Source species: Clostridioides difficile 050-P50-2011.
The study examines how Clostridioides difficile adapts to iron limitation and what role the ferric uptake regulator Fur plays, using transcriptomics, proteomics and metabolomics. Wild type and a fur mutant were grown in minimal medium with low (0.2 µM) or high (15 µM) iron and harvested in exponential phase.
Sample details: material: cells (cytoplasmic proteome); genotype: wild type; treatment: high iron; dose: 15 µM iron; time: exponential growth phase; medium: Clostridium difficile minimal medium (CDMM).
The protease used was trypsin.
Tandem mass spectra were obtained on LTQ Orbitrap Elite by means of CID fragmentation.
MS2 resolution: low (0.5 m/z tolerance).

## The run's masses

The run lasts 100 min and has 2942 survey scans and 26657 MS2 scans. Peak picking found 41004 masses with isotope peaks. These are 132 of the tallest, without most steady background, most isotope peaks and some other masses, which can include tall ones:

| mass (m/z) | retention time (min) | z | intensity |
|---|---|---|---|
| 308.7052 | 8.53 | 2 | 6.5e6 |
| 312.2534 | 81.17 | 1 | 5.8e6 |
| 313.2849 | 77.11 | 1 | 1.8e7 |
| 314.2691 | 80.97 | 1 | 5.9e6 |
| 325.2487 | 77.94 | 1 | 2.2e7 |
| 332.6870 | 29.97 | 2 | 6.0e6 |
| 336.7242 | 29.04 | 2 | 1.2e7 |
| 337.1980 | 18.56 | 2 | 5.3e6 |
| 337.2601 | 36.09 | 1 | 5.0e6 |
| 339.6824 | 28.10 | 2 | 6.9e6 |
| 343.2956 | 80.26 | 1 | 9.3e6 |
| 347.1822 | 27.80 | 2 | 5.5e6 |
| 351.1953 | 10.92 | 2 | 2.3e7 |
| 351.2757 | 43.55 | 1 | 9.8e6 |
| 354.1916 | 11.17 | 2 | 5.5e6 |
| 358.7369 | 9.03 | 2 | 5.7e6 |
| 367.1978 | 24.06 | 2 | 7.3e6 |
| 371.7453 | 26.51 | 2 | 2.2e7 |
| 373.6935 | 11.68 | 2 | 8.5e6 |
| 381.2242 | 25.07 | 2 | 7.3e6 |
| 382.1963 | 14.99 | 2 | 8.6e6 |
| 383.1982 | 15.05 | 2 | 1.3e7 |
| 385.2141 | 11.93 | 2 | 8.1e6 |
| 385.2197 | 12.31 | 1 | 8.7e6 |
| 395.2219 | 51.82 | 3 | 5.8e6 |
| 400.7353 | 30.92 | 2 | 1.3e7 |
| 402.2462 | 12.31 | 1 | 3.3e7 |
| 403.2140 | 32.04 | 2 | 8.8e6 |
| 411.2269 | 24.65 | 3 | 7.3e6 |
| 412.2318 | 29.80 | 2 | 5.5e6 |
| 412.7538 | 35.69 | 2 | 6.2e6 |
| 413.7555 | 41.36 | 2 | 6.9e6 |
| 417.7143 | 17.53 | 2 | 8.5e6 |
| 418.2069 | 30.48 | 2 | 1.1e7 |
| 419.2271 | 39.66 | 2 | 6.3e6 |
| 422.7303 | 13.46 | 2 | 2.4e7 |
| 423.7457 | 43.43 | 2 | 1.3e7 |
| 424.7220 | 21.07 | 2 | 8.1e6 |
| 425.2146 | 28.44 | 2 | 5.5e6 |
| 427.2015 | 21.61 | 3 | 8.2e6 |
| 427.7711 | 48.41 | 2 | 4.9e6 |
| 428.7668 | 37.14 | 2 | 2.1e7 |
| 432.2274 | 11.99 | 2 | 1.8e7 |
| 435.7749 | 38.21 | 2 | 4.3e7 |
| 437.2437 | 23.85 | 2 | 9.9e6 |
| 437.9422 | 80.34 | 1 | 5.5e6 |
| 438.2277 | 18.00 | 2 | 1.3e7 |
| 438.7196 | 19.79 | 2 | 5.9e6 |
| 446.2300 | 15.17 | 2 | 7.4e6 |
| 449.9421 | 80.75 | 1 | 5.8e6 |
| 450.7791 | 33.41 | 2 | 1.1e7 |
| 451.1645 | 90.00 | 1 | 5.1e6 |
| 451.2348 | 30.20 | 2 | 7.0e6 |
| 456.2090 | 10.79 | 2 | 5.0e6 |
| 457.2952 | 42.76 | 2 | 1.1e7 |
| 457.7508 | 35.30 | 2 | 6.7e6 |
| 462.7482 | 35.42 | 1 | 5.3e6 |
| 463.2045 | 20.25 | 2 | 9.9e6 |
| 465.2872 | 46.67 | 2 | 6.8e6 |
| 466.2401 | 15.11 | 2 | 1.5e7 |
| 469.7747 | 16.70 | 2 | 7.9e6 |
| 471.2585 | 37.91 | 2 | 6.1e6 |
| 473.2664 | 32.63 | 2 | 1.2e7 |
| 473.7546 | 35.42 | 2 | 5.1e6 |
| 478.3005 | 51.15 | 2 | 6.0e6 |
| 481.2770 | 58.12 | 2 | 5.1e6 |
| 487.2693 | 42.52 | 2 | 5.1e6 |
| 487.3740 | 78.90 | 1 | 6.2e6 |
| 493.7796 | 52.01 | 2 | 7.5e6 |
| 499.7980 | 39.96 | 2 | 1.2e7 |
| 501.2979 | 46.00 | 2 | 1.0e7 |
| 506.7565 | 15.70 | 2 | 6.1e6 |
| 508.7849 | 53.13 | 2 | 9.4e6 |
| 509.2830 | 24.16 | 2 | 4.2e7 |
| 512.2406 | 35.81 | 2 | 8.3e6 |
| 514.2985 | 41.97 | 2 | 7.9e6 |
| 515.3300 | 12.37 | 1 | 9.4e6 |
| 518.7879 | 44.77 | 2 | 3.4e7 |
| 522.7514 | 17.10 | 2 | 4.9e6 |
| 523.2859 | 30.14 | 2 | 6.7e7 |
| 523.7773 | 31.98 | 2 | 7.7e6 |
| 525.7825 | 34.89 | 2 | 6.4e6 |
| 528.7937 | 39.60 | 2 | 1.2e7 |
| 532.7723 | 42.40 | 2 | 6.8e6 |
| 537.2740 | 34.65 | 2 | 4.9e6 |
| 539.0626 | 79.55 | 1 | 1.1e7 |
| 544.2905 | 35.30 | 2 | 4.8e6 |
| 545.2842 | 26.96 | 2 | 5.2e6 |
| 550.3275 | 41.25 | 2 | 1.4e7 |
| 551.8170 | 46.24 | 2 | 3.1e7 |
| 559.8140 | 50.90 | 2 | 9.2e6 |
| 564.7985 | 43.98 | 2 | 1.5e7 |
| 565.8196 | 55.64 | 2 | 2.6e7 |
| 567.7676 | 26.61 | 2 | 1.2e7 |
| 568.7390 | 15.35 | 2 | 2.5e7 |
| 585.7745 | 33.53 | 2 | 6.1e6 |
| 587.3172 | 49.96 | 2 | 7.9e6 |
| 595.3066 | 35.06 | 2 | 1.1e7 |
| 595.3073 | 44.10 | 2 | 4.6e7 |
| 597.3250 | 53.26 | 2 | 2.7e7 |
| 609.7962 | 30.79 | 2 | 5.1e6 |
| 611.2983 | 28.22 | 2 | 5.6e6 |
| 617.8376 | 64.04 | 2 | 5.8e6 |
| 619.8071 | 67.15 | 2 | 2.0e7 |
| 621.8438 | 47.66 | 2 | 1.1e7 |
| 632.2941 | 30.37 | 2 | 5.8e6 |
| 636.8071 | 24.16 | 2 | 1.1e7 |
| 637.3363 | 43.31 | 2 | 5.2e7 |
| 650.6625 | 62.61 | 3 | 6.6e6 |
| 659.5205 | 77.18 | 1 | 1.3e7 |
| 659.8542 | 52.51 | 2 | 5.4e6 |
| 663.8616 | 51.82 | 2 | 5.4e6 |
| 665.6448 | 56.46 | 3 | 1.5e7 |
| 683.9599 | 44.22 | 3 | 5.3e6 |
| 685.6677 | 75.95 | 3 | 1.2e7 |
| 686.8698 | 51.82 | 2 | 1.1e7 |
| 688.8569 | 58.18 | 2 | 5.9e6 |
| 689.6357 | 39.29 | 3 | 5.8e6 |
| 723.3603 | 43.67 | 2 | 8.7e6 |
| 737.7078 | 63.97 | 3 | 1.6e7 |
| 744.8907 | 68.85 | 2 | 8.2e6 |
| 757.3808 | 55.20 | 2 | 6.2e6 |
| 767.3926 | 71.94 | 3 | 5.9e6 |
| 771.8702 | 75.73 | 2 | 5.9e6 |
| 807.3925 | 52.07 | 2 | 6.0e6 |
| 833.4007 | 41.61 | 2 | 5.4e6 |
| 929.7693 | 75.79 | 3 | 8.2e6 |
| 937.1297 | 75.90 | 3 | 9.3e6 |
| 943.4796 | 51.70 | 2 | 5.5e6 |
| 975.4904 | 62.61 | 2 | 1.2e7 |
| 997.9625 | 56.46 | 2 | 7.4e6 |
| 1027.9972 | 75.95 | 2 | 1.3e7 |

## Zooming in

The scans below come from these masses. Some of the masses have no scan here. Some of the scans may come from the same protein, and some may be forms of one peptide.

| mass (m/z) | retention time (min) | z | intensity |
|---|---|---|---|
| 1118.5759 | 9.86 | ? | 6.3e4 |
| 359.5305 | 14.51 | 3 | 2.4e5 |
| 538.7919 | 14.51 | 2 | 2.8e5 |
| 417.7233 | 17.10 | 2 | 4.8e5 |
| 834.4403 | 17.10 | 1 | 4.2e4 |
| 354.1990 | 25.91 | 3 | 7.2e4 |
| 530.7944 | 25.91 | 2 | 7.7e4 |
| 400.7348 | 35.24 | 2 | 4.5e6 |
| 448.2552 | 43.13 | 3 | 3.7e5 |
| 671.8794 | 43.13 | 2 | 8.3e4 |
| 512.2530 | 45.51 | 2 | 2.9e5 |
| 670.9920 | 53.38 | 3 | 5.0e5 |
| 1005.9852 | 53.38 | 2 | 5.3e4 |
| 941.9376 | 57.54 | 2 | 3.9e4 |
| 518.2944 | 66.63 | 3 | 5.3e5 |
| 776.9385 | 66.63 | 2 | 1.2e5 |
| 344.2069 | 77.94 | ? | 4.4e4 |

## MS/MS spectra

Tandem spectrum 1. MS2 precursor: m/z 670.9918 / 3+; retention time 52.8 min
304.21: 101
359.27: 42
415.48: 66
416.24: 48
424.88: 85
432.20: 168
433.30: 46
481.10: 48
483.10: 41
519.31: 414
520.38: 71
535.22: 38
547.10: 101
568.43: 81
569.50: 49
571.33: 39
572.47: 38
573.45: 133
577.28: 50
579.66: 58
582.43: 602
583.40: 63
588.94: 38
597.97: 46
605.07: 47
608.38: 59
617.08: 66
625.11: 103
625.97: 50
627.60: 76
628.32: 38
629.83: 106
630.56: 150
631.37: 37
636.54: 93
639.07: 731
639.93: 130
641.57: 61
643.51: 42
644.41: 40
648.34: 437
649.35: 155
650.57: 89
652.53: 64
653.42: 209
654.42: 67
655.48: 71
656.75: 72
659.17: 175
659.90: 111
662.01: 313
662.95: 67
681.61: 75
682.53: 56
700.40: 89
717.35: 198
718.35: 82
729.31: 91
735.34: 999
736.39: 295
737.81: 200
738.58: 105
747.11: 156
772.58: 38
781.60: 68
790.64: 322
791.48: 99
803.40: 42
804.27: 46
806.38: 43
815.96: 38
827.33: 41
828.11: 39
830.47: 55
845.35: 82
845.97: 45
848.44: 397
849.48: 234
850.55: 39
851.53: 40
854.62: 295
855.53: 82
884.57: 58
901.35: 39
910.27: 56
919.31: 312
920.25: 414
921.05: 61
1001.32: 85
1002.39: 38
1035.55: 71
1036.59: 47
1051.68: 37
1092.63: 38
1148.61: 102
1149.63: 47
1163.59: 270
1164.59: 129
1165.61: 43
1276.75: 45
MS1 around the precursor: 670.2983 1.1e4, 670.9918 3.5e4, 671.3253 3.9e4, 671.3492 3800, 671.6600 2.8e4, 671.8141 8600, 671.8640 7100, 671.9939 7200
Assignment: KYDGLDGTELAISESQER [near certain]
Peak assignments: 304.21 -> y2; 424.88 -> y7²⁺; 432.20 -> y3; 433.30 -> y3 13C; 519.31 -> y4; 520.38 -> y4 13C; 547.10 -> b10²⁺; 573.45 -> b11-H2O²⁺; 577.28 -> b5; 582.43 -> b11²⁺; 629.83 -> b12-H2O²⁺; 639.07 -> b12²⁺; 648.34 -> y5; 649.35 -> y5 13C; 717.35 -> y6-H2O; 735.34 -> y6; 736.39 -> y6 13C; 747.11 -> b14²⁺; 790.64 -> b15²⁺; 830.47 -> y7-H2O; 848.44 -> y7; 849.48 -> y7 13C; 854.62 -> b16²⁺; 919.31 -> b17²⁺ or y8; 1092.63 -> b10; 1163.59 -> b11; 1164.59 -> b11 13C; 1276.75 -> b12

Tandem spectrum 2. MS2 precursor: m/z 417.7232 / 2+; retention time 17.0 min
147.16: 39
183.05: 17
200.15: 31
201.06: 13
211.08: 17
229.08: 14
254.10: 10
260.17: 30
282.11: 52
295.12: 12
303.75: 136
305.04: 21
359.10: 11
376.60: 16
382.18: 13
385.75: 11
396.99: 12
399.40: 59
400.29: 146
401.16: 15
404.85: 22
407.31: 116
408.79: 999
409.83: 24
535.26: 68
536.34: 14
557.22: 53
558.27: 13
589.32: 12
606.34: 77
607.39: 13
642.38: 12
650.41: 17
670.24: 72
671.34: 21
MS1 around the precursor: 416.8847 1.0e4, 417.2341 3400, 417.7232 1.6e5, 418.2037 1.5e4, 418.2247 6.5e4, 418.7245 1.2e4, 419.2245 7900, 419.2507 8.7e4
Assignment: EVAQM[Oxidation]IK [near certain]
Peak assignments: 147.16 -> y1; 260.17 -> y2; 282.11 -> b3-H2O; 303.75 -> y5²⁺; 400.29 -> a4; 407.31 -> y3; 408.79 -> prec-H2O²⁺; 535.26 -> y4; 536.34 -> y4 13C; 557.22 -> b5-H2O; 606.34 -> y5; 607.39 -> y5 13C; 670.24 -> b6-H2O

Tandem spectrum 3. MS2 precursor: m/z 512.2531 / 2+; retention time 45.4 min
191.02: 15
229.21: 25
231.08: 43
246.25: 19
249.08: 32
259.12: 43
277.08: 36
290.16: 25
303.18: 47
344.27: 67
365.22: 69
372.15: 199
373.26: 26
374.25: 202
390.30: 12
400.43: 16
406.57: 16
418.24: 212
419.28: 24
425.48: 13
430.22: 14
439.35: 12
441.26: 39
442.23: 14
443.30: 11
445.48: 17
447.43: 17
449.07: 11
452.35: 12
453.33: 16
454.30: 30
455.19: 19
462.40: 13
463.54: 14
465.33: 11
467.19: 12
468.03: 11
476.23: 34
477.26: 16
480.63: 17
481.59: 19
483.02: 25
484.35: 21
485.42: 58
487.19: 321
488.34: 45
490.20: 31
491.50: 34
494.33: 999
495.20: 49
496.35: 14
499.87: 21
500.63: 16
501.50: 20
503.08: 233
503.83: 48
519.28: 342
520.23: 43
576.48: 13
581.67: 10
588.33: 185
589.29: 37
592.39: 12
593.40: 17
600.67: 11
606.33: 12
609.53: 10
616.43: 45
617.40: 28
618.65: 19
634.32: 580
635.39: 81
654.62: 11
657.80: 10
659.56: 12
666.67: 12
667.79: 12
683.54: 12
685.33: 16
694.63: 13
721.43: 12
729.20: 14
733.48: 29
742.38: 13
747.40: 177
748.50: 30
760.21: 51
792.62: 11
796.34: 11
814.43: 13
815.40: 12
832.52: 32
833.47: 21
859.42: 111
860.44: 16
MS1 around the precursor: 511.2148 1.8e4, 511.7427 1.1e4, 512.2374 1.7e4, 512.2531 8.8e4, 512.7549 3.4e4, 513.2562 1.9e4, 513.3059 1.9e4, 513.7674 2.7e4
Assignment: EFLDTN[Deamidated]GVK [near certain]
Peak assignments: 229.21 -> y2-NH3; 249.08 -> a2; 259.12 -> b2-H2O; 277.08 -> b2; 303.18 -> y3; 372.15 -> b3-H2O; 373.26 -> b3-H2O 13C; 374.25 -> y7²⁺; 418.24 -> y4; 419.28 -> y4 13C; 487.19 -> b4-H2O; 488.34 -> b4-H2O 13C; 503.08 -> prec-H2O²⁺; 519.28 -> y5; 520.23 -> y5 13C; 588.33 -> b5-H2O; 589.29 -> b5-H2O 13C; 634.32 -> y6; 635.39 -> y6 13C; 747.40 -> y7; 748.50 -> y7 13C; 859.42 -> b8-H2O; 860.44 -> b8-H2O 13C

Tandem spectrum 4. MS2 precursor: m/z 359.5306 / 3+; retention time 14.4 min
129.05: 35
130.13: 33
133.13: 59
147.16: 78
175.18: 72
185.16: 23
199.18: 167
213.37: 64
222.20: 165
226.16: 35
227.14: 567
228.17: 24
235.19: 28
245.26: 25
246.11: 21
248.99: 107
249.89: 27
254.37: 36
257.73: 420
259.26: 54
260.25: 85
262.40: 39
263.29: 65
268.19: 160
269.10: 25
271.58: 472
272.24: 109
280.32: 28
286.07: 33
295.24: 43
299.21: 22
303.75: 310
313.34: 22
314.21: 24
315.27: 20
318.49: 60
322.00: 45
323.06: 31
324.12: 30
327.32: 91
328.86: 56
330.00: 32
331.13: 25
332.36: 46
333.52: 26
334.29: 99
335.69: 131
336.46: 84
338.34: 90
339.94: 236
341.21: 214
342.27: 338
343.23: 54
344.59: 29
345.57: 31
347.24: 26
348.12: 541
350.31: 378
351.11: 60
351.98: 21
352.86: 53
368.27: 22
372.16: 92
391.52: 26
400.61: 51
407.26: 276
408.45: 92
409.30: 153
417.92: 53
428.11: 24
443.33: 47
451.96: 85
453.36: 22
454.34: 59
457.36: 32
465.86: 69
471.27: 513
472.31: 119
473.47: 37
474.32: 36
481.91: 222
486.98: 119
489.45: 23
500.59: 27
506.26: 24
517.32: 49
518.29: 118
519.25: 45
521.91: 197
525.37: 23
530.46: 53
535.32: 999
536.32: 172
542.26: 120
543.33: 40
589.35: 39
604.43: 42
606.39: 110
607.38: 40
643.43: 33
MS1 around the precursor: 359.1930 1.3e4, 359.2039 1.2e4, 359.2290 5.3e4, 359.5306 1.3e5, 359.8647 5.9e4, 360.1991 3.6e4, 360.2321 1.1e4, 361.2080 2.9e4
Compared with scan 2, this peptide measures about 242.14 Da heavier. Shared peaks include scan 2's y1, y2, y3, y4, y5 and y5²⁺.
Assignment: NKEVAQM[Oxidation]IK [near certain]
Peak assignments: 147.16 -> y1; 227.14 -> b4-H2O²⁺; 260.25 -> y2; 268.19 -> y4²⁺; 271.58 -> b5²⁺; 303.75 -> y5²⁺; 335.69 -> b6²⁺; 372.16 -> b3; 407.26 -> y3; 408.45 -> y3 13C; 471.27 -> b4; 472.31 -> b4 13C; 481.91 -> y8²⁺; 518.29 -> y4-NH3; 519.25 -> y4-NH3 13C; 535.32 -> y4; 536.32 -> y4 13C; 542.26 -> b5; 543.33 -> b5 13C; 606.39 -> y5; 607.38 -> y5 13C

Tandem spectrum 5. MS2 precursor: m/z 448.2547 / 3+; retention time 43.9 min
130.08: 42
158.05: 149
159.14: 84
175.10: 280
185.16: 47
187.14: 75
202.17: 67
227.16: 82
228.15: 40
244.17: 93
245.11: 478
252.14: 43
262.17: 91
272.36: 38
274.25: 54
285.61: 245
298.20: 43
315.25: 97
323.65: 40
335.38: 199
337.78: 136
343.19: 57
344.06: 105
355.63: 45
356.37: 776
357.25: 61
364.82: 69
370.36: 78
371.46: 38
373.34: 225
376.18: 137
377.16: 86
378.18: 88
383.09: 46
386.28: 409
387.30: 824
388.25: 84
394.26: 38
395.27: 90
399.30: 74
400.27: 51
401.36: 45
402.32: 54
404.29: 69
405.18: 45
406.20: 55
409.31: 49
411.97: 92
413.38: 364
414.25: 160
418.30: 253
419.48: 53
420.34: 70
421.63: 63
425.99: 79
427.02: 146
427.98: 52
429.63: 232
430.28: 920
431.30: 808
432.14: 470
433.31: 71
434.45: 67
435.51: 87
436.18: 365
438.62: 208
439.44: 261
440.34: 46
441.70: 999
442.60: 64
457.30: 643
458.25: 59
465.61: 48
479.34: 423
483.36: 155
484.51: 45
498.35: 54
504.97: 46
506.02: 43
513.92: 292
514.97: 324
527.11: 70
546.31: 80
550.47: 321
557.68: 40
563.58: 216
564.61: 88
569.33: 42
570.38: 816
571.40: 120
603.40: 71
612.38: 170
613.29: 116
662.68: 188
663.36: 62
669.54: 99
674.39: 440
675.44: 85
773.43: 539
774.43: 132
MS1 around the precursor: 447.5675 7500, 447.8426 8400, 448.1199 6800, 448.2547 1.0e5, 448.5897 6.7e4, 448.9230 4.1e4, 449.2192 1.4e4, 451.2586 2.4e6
Assignment: RM[Oxidation]EIGAVIAAAPK [near certain]
Peak assignments: 130.08 -> y1-NH3; 227.16 -> y2-NH3; 244.17 -> y2; 298.20 -> y3-NH3; 315.25 -> y3; 335.38 -> y7²⁺; 337.78 -> b6²⁺; 378.18 -> b7-H2O²⁺; 386.28 -> y4; 387.30 -> b7²⁺; 399.30 -> y9²⁺; 457.30 -> y5; 458.25 -> y5 13C; 479.34 -> b9²⁺; 514.97 -> b10²⁺; 546.31 -> b4; 550.47 -> b11²⁺; 570.38 -> y6; 571.40 -> y6 13C; 603.40 -> b5; 669.54 -> y7; 674.39 -> b6; 675.44 -> b6 13C; 773.43 -> b7; 774.43 -> b7 13C

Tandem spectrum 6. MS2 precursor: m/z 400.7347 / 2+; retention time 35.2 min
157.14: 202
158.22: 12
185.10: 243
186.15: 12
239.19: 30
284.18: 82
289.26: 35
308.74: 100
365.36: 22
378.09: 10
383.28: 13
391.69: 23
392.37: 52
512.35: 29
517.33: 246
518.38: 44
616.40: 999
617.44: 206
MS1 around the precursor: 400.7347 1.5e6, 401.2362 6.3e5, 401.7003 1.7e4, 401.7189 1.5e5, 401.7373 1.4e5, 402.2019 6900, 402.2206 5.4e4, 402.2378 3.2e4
Assignment: AIVDINR [likely]
Peak assignments: 157.14 -> a2 or y1-H2O; 185.10 -> b2; 284.18 -> b3; 289.26 -> y2; 308.74 -> y5²⁺; 365.36 -> y6²⁺; 391.69 -> prec-H2O²⁺; 512.35 -> b5; 517.33 -> y4; 518.38 -> y4 13C; 616.40 -> y5; 617.44 -> y5 13C

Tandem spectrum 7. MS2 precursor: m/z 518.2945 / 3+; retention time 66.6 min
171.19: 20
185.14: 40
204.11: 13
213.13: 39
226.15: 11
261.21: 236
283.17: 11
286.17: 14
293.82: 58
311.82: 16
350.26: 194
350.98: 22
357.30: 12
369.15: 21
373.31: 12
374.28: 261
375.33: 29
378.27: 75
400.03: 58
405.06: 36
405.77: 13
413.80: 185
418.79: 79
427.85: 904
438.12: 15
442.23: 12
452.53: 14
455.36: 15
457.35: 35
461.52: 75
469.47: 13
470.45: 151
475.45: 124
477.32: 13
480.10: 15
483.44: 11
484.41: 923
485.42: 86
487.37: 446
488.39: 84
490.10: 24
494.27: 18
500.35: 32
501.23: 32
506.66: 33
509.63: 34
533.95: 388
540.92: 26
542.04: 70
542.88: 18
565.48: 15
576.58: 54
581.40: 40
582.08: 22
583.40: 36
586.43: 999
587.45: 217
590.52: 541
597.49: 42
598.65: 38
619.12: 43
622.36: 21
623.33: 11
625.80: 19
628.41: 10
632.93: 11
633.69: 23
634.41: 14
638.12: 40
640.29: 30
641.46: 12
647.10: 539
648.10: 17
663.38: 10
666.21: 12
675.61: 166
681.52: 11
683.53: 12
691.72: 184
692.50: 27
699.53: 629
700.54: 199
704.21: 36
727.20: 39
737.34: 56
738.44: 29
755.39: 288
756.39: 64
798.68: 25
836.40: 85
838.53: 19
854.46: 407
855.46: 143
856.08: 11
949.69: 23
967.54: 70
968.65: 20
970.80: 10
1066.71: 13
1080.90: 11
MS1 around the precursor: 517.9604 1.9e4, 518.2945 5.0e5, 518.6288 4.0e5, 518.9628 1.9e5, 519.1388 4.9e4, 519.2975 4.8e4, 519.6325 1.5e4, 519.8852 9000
Assignment: ERPEAGDVIVLLGGK [near certain]
Peak assignments: 261.21 -> y3; 293.82 -> y6²⁺; 350.26 -> y7²⁺; 374.28 -> y4; 375.33 -> y4 13C; 378.27 -> b7²⁺; 400.03 -> y8²⁺; 427.85 -> b8²⁺; 457.35 -> y9²⁺; 475.45 -> b9-H2O²⁺ or y14³⁺; 484.41 -> b9²⁺; 487.37 -> y5; 488.39 -> y5 13C; 533.95 -> b10²⁺; 583.40 -> b5; 586.43 -> y6; 587.45 -> y6 13C; 590.52 -> b11²⁺; 622.36 -> b6-H2O; 640.29 -> b6; 641.46 -> b6 13C; 647.10 -> b12²⁺; 675.61 -> b13²⁺; 699.53 -> y7; 700.54 -> y7 13C; 737.34 -> b7-H2O; 738.44 -> b7-H2O 13C; 755.39 -> b7; 756.39 -> b7 13C; 798.68 -> y8; 836.40 -> b8-H2O; 854.46 -> b8; 855.46 -> b8 13C; 967.54 -> b9; 968.65 -> b9 13C

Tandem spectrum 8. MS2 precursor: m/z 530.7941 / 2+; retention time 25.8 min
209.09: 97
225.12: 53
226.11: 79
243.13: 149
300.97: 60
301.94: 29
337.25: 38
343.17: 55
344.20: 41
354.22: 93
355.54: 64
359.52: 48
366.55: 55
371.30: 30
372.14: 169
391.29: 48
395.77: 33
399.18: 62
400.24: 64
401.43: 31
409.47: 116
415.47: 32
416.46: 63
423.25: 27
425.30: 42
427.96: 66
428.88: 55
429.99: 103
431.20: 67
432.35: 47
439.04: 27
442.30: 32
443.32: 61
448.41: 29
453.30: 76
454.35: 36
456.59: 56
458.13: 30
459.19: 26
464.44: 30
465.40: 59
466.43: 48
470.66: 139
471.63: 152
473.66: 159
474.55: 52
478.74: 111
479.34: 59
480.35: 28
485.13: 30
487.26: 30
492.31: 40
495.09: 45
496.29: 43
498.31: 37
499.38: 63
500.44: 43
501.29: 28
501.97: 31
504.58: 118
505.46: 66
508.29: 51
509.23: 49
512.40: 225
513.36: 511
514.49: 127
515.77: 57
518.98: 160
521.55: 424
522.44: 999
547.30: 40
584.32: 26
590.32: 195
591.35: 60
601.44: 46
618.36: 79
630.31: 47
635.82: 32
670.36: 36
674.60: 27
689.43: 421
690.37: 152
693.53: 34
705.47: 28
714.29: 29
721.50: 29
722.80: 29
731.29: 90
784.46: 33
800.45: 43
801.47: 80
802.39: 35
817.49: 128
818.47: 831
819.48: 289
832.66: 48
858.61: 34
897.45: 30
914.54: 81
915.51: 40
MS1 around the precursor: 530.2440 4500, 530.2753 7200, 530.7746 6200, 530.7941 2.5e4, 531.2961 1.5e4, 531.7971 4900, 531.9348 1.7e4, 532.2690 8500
Against scan 4, the neutral mass is about 16.00 Da lighter. Shared peaks include scan 4's b3. Shifted by that mass: that scan's y3 to 391.29, y5 to 590.32.
Assignment: NKEVAQMIK [near certain]
Peak assignments: 225.12 -> b2-H2O; 226.11 -> b2-NH3; 243.13 -> b2; 354.22 -> b3-H2O; 372.14 -> b3; 391.29 -> y3; 453.30 -> b4-H2O; 521.55 -> prec-H2O²⁺; 590.32 -> y5; 591.35 -> y5 13C; 670.36 -> b6; 689.43 -> y6; 690.37 -> y6 13C; 800.45 -> y7-H2O; 801.47 -> b7 or y7-NH3; 818.47 -> y7; 819.48 -> y7 13C; 897.45 -> b8-NH3; 914.54 -> b8; 915.51 -> b8 13C

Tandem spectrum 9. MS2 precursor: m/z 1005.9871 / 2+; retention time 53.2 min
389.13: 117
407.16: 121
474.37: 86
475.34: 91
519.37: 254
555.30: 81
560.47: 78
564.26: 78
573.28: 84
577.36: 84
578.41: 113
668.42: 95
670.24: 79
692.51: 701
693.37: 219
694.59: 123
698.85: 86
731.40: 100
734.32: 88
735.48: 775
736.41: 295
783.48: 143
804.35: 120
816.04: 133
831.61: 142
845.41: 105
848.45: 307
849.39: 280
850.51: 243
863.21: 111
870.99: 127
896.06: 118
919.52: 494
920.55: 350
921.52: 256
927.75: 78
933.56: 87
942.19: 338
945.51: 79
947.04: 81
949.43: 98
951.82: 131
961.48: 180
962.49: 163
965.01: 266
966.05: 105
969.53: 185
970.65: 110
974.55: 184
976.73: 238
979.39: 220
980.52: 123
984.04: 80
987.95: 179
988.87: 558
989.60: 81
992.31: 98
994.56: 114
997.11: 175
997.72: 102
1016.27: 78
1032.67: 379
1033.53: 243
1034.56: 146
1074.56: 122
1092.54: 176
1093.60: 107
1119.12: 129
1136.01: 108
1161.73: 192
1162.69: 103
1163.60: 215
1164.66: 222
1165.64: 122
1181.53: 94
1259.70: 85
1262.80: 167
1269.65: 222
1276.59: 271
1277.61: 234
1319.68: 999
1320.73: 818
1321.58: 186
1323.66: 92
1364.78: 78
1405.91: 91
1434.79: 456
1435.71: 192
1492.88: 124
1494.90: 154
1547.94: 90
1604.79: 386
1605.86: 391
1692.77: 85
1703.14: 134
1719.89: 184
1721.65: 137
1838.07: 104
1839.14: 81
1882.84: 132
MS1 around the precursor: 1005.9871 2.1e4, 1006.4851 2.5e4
Same neutral mass as scan 1, in a different charge state and at about the same time. The peaks in common include that scan's b5, b10, b11, y4, y6 and y7.
Assignment: KYDGLDGTELAISESQER [near certain]
Peak assignments: 407.16 -> b3; 519.37 -> y4; 560.47 -> b5-NH3; 577.36 -> b5; 692.51 -> b6; 693.37 -> b6 13C; 731.40 -> b7-H2O; 735.48 -> y6; 736.41 -> y6 13C; 848.45 -> y7; 850.51 -> b8; 919.52 -> y8; 920.55 -> y8 13C; 942.19 -> y17²⁺; 961.48 -> b9-H2O; 997.11 -> prec-H2O²⁺; 1032.67 -> y9; 1033.53 -> y9 13C; 1074.56 -> b10-H2O; 1092.54 -> b10; 1093.60 -> b10 13C; 1161.73 -> y10; 1162.69 -> y10 13C; 1163.60 -> b11; 1259.70 -> b12-NH3; 1262.80 -> y11; 1319.68 -> y12; 1320.73 -> y12 13C; 1434.79 -> y13; 1435.71 -> y13 13C; 1492.88 -> b14; 1547.94 -> y14; 1604.79 -> y15; 1605.86 -> y15 13C; 1719.89 -> y16; 1882.84 -> y17

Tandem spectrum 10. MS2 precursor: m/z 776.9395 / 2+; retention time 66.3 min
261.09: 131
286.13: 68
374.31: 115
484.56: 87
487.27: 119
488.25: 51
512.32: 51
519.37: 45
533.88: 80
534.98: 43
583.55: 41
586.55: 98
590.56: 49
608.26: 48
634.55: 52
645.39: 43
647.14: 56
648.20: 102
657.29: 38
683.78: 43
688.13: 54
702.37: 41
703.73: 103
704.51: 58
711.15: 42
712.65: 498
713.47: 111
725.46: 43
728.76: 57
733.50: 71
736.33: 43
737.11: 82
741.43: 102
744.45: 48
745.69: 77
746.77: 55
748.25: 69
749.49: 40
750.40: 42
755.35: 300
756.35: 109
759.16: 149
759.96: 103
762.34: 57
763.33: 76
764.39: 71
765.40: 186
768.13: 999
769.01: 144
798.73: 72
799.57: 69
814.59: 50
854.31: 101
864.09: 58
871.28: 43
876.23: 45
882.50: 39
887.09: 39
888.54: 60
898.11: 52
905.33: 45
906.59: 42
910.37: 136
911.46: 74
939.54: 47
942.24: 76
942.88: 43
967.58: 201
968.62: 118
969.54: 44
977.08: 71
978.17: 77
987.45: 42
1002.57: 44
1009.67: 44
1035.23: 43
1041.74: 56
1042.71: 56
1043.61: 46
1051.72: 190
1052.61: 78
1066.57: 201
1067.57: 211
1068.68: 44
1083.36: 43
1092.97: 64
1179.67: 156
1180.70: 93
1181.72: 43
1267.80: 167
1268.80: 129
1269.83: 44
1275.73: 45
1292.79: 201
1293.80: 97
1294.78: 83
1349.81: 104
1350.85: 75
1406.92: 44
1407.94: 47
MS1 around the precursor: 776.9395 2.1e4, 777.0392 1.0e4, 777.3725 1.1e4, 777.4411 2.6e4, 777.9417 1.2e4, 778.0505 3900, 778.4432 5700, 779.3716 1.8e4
The same neutral mass as scan 7, in a different charge state and at about the same time. Recurring here: that scan's b7, b8, b9, b10²⁺, y3, y4, y5 and y6.
Assignment: ERPEAGDVIVLLGGK [near certain]
Peak assignments: 261.09 -> y3; 286.13 -> b2; 374.31 -> y4; 487.27 -> y5; 488.25 -> y5 13C; 512.32 -> b4; 533.88 -> b10²⁺; 586.55 -> y6; 712.65 -> y14²⁺; 755.35 -> b7; 756.35 -> b7 13C; 768.13 -> prec-H2O²⁺; 854.31 -> b8; 939.54 -> a9; 967.58 -> b9; 968.62 -> b9 13C; 1041.74 -> y11; 1066.57 -> b10; 1179.67 -> b11; 1180.70 -> b11 13C; 1267.80 -> y13; 1268.80 -> y13 13C; 1275.73 -> b12-NH3; 1292.79 -> b12; 1293.80 -> b12 13C; 1349.81 -> b13; 1350.85 -> b13 13C

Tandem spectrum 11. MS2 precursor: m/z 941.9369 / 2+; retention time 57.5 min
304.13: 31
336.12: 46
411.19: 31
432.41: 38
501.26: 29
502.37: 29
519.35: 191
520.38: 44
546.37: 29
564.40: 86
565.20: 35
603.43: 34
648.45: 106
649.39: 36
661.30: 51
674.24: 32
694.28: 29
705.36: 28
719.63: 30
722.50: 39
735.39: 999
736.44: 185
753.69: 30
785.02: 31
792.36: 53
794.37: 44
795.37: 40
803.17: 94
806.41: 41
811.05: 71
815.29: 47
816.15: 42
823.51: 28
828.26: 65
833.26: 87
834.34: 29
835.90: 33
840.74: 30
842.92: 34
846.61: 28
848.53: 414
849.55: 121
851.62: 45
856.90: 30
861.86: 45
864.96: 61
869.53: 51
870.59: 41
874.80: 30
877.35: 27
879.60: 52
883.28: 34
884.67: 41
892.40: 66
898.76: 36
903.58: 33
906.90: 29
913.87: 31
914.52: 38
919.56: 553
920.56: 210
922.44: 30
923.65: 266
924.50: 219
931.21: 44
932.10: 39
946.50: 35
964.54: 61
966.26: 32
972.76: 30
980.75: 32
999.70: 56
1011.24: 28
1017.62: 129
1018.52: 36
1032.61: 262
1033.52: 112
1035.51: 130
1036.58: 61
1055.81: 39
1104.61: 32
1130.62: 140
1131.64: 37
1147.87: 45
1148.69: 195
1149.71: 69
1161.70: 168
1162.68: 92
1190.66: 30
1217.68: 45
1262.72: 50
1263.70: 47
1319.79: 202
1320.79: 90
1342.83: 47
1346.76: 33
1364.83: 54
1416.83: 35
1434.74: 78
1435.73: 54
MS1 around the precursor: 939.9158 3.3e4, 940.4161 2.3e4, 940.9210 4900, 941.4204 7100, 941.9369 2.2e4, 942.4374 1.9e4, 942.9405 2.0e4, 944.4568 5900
Compared with scan 1, the neutral mass is about 128.09 Da lighter. Recurring here: that scan's y3, y4, y5, y6 and y7. Shifted by that mass: that scan's b10 to 964.54 (b9 here), b11 to 1035.51 (b10 here), b12 to 1148.69 (b11 here).
Assignment: YDGLDGTELAISESQER [near certain]
Peak assignments: 432.41 -> y3; 502.37 -> y4-NH3; 519.35 -> y4; 520.38 -> y4 13C; 546.37 -> b5-H2O; 564.40 -> b5; 603.43 -> b6-H2O; 648.45 -> y5; 649.39 -> y5 13C; 722.50 -> b7; 735.39 -> y6; 736.44 -> y6 13C; 803.17 -> y15²⁺; 848.53 -> y7; 849.55 -> y7 13C; 919.56 -> y8; 920.56 -> y8 13C; 946.50 -> b9-H2O; 964.54 -> b9; 1017.62 -> b10-H2O; 1018.52 -> b10-H2O 13C; 1032.61 -> y9; 1033.52 -> y9 13C; 1035.51 -> b10; 1036.58 -> b10 13C; 1130.62 -> b11-H2O; 1131.64 -> b11-H2O 13C; 1148.69 -> b11; 1149.71 -> b11 13C; 1161.70 -> y10; 1162.68 -> y10 13C; 1217.68 -> b12-H2O; 1262.72 -> y11; 1263.70 -> y11 13C; 1319.79 -> y12; 1320.79 -> y12 13C; 1346.76 -> b13-H2O; 1364.83 -> b13; 1416.83 -> y13-H2O; 1434.74 -> y13; 1435.73 -> y13 13C

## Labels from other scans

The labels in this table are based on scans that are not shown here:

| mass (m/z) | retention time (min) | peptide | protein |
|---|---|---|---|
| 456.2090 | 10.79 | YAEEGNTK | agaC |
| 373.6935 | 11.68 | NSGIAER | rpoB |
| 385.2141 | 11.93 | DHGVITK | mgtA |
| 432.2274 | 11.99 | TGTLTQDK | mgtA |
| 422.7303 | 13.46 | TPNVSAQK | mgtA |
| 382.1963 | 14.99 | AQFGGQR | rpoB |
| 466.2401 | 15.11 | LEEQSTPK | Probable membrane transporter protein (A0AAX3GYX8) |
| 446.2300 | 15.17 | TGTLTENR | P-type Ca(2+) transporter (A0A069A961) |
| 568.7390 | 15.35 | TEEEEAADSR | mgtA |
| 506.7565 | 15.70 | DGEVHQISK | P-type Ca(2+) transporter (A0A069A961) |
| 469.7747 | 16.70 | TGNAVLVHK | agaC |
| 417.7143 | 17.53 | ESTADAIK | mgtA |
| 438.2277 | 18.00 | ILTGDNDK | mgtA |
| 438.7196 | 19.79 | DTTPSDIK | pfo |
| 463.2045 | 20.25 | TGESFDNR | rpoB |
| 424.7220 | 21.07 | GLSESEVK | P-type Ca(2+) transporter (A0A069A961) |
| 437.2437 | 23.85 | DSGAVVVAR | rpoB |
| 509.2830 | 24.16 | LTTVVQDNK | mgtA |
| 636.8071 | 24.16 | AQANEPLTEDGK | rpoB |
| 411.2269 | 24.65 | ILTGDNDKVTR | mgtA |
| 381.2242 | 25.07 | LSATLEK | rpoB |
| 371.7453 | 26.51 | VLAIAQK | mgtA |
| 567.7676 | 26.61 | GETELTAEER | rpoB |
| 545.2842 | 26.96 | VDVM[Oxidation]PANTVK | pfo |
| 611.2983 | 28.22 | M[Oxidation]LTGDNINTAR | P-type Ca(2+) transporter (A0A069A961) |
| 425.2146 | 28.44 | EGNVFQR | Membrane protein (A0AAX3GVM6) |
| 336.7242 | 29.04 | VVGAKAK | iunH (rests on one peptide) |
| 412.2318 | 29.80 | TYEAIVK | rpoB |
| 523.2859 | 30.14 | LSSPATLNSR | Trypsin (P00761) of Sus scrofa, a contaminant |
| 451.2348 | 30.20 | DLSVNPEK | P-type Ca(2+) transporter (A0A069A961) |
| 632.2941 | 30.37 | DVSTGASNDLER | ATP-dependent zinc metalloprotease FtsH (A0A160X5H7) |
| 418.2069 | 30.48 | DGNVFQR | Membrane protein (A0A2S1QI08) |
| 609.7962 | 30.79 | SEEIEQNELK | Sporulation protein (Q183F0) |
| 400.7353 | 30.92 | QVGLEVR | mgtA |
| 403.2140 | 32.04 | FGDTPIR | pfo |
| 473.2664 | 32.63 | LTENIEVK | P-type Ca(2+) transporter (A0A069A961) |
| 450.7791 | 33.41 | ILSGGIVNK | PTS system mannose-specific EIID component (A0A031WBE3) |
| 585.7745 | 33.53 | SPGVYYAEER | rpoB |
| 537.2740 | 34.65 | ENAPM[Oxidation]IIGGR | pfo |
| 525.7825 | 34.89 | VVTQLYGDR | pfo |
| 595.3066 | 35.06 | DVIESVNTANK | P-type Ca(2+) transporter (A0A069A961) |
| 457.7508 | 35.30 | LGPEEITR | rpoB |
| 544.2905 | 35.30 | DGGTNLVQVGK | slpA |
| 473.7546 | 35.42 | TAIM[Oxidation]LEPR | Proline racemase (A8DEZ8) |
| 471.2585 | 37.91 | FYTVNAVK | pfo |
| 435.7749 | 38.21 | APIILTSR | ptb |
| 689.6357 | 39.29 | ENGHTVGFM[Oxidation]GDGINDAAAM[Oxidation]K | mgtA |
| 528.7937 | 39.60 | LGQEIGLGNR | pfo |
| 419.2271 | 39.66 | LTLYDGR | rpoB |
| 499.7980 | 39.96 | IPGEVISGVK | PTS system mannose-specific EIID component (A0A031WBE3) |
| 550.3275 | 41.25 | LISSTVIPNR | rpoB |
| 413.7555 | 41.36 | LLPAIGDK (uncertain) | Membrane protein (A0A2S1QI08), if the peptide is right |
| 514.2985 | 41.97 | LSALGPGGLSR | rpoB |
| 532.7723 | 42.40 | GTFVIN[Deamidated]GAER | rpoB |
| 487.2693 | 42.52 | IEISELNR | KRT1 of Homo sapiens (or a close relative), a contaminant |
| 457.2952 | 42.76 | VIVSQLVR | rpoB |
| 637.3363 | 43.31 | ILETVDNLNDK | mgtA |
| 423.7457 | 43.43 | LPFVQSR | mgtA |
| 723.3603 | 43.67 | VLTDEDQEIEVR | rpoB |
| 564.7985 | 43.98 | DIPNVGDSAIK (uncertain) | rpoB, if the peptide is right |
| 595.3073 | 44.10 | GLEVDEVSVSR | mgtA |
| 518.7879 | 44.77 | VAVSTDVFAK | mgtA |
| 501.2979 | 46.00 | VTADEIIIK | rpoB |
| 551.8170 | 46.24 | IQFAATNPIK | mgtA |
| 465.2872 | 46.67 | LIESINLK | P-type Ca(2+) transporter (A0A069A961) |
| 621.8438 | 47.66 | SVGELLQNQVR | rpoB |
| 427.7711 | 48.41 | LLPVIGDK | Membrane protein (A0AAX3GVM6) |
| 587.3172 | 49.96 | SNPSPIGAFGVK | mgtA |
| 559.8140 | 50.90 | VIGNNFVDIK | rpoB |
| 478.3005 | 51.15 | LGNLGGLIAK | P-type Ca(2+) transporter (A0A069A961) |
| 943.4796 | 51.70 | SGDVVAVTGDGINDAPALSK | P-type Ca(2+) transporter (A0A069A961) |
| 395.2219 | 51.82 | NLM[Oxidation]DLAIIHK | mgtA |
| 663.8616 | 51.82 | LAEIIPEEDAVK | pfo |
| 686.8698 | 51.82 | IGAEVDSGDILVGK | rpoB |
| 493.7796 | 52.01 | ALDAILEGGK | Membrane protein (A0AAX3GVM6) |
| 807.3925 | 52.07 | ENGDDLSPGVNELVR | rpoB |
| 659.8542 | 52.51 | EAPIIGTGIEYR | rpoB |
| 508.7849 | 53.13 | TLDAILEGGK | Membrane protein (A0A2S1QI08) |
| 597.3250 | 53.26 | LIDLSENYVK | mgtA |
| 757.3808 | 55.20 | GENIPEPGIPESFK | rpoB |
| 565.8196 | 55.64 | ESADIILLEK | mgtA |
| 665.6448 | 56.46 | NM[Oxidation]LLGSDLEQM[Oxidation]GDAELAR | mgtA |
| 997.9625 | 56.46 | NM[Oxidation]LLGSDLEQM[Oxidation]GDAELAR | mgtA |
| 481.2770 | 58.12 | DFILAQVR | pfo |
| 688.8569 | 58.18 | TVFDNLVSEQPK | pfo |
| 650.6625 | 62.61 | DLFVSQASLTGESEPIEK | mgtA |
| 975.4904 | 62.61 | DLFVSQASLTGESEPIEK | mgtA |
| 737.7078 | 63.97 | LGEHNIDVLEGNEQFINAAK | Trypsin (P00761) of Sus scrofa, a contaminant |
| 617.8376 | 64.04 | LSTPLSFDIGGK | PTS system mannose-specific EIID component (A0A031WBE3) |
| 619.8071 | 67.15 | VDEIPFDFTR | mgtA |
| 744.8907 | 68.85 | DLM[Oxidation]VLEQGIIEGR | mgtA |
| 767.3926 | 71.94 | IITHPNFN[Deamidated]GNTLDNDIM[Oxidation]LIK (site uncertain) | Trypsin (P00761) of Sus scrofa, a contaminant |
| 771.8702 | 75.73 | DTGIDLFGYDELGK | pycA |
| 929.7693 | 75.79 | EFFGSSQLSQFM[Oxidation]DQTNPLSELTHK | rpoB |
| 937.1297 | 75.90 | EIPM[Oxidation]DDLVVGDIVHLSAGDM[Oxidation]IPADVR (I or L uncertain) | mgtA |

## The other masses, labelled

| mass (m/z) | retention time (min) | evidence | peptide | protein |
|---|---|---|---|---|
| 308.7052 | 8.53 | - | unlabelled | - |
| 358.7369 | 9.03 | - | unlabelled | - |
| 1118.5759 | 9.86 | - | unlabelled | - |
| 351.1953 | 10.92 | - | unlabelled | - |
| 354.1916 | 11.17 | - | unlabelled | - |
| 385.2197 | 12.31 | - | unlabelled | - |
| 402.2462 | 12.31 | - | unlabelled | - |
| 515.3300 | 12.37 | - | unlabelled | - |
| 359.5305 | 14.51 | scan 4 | NKEVAQM[Oxidation]IK | purL |
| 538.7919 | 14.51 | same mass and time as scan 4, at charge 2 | NKEVAQM[Oxidation]IK | purL |
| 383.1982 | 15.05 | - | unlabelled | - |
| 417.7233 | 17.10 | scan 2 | EVAQM[Oxidation]IK | purL |
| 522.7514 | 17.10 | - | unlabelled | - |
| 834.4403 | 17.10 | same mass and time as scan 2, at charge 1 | EVAQM[Oxidation]IK | purL |
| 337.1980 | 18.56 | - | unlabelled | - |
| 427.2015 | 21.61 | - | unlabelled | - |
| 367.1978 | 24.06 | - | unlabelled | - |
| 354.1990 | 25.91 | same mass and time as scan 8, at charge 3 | NKEVAQMIK | purL |
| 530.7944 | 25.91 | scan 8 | NKEVAQMIK | purL |
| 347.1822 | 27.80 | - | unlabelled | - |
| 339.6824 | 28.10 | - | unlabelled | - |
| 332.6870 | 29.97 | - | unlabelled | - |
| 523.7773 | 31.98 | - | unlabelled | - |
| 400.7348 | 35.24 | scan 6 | AIVDINR (uncertain) | purL, if the peptide is right |
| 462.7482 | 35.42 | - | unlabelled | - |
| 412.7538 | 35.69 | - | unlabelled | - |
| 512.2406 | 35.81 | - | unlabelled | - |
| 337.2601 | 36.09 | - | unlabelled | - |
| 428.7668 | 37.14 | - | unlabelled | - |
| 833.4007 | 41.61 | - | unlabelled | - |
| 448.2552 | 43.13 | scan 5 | RM[Oxidation]EIGAVIAAAPK | purL |
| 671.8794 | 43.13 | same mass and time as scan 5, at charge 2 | RM[Oxidation]EIGAVIAAAPK | purL |
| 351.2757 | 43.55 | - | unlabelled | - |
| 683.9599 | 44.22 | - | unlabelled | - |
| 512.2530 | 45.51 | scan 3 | EFLDTN[Deamidated]GVK | purL |
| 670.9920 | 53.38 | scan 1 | KYDGLDGTELAISESQER | purL |
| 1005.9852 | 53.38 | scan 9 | KYDGLDGTELAISESQER | purL |
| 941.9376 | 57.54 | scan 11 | YDGLDGTELAISESQER | purL |
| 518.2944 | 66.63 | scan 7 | ERPEAGDVIVLLGGK | purL |
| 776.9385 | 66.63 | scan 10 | ERPEAGDVIVLLGGK | purL |
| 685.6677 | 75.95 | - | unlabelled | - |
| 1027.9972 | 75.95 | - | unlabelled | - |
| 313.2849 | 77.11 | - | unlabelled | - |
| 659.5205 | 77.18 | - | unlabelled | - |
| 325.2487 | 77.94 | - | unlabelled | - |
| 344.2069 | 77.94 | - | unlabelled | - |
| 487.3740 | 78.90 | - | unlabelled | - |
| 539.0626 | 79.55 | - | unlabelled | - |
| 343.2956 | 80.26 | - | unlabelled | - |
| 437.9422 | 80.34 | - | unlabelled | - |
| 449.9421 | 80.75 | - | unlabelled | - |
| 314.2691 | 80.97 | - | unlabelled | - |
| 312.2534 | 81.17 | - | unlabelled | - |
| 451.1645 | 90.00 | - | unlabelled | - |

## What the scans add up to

- Scans 1, 2, 3, 4, 5, 7, 8, 9, 10 and 11: 7 peptides of Phosphoribosylformylglycinamidine synthase (purL, Q18CW3). These scans cover residues 427-439, 445-459, 504-512, 543-560 and 611-619 of its 1268 residues. Scan 6 may belong here too.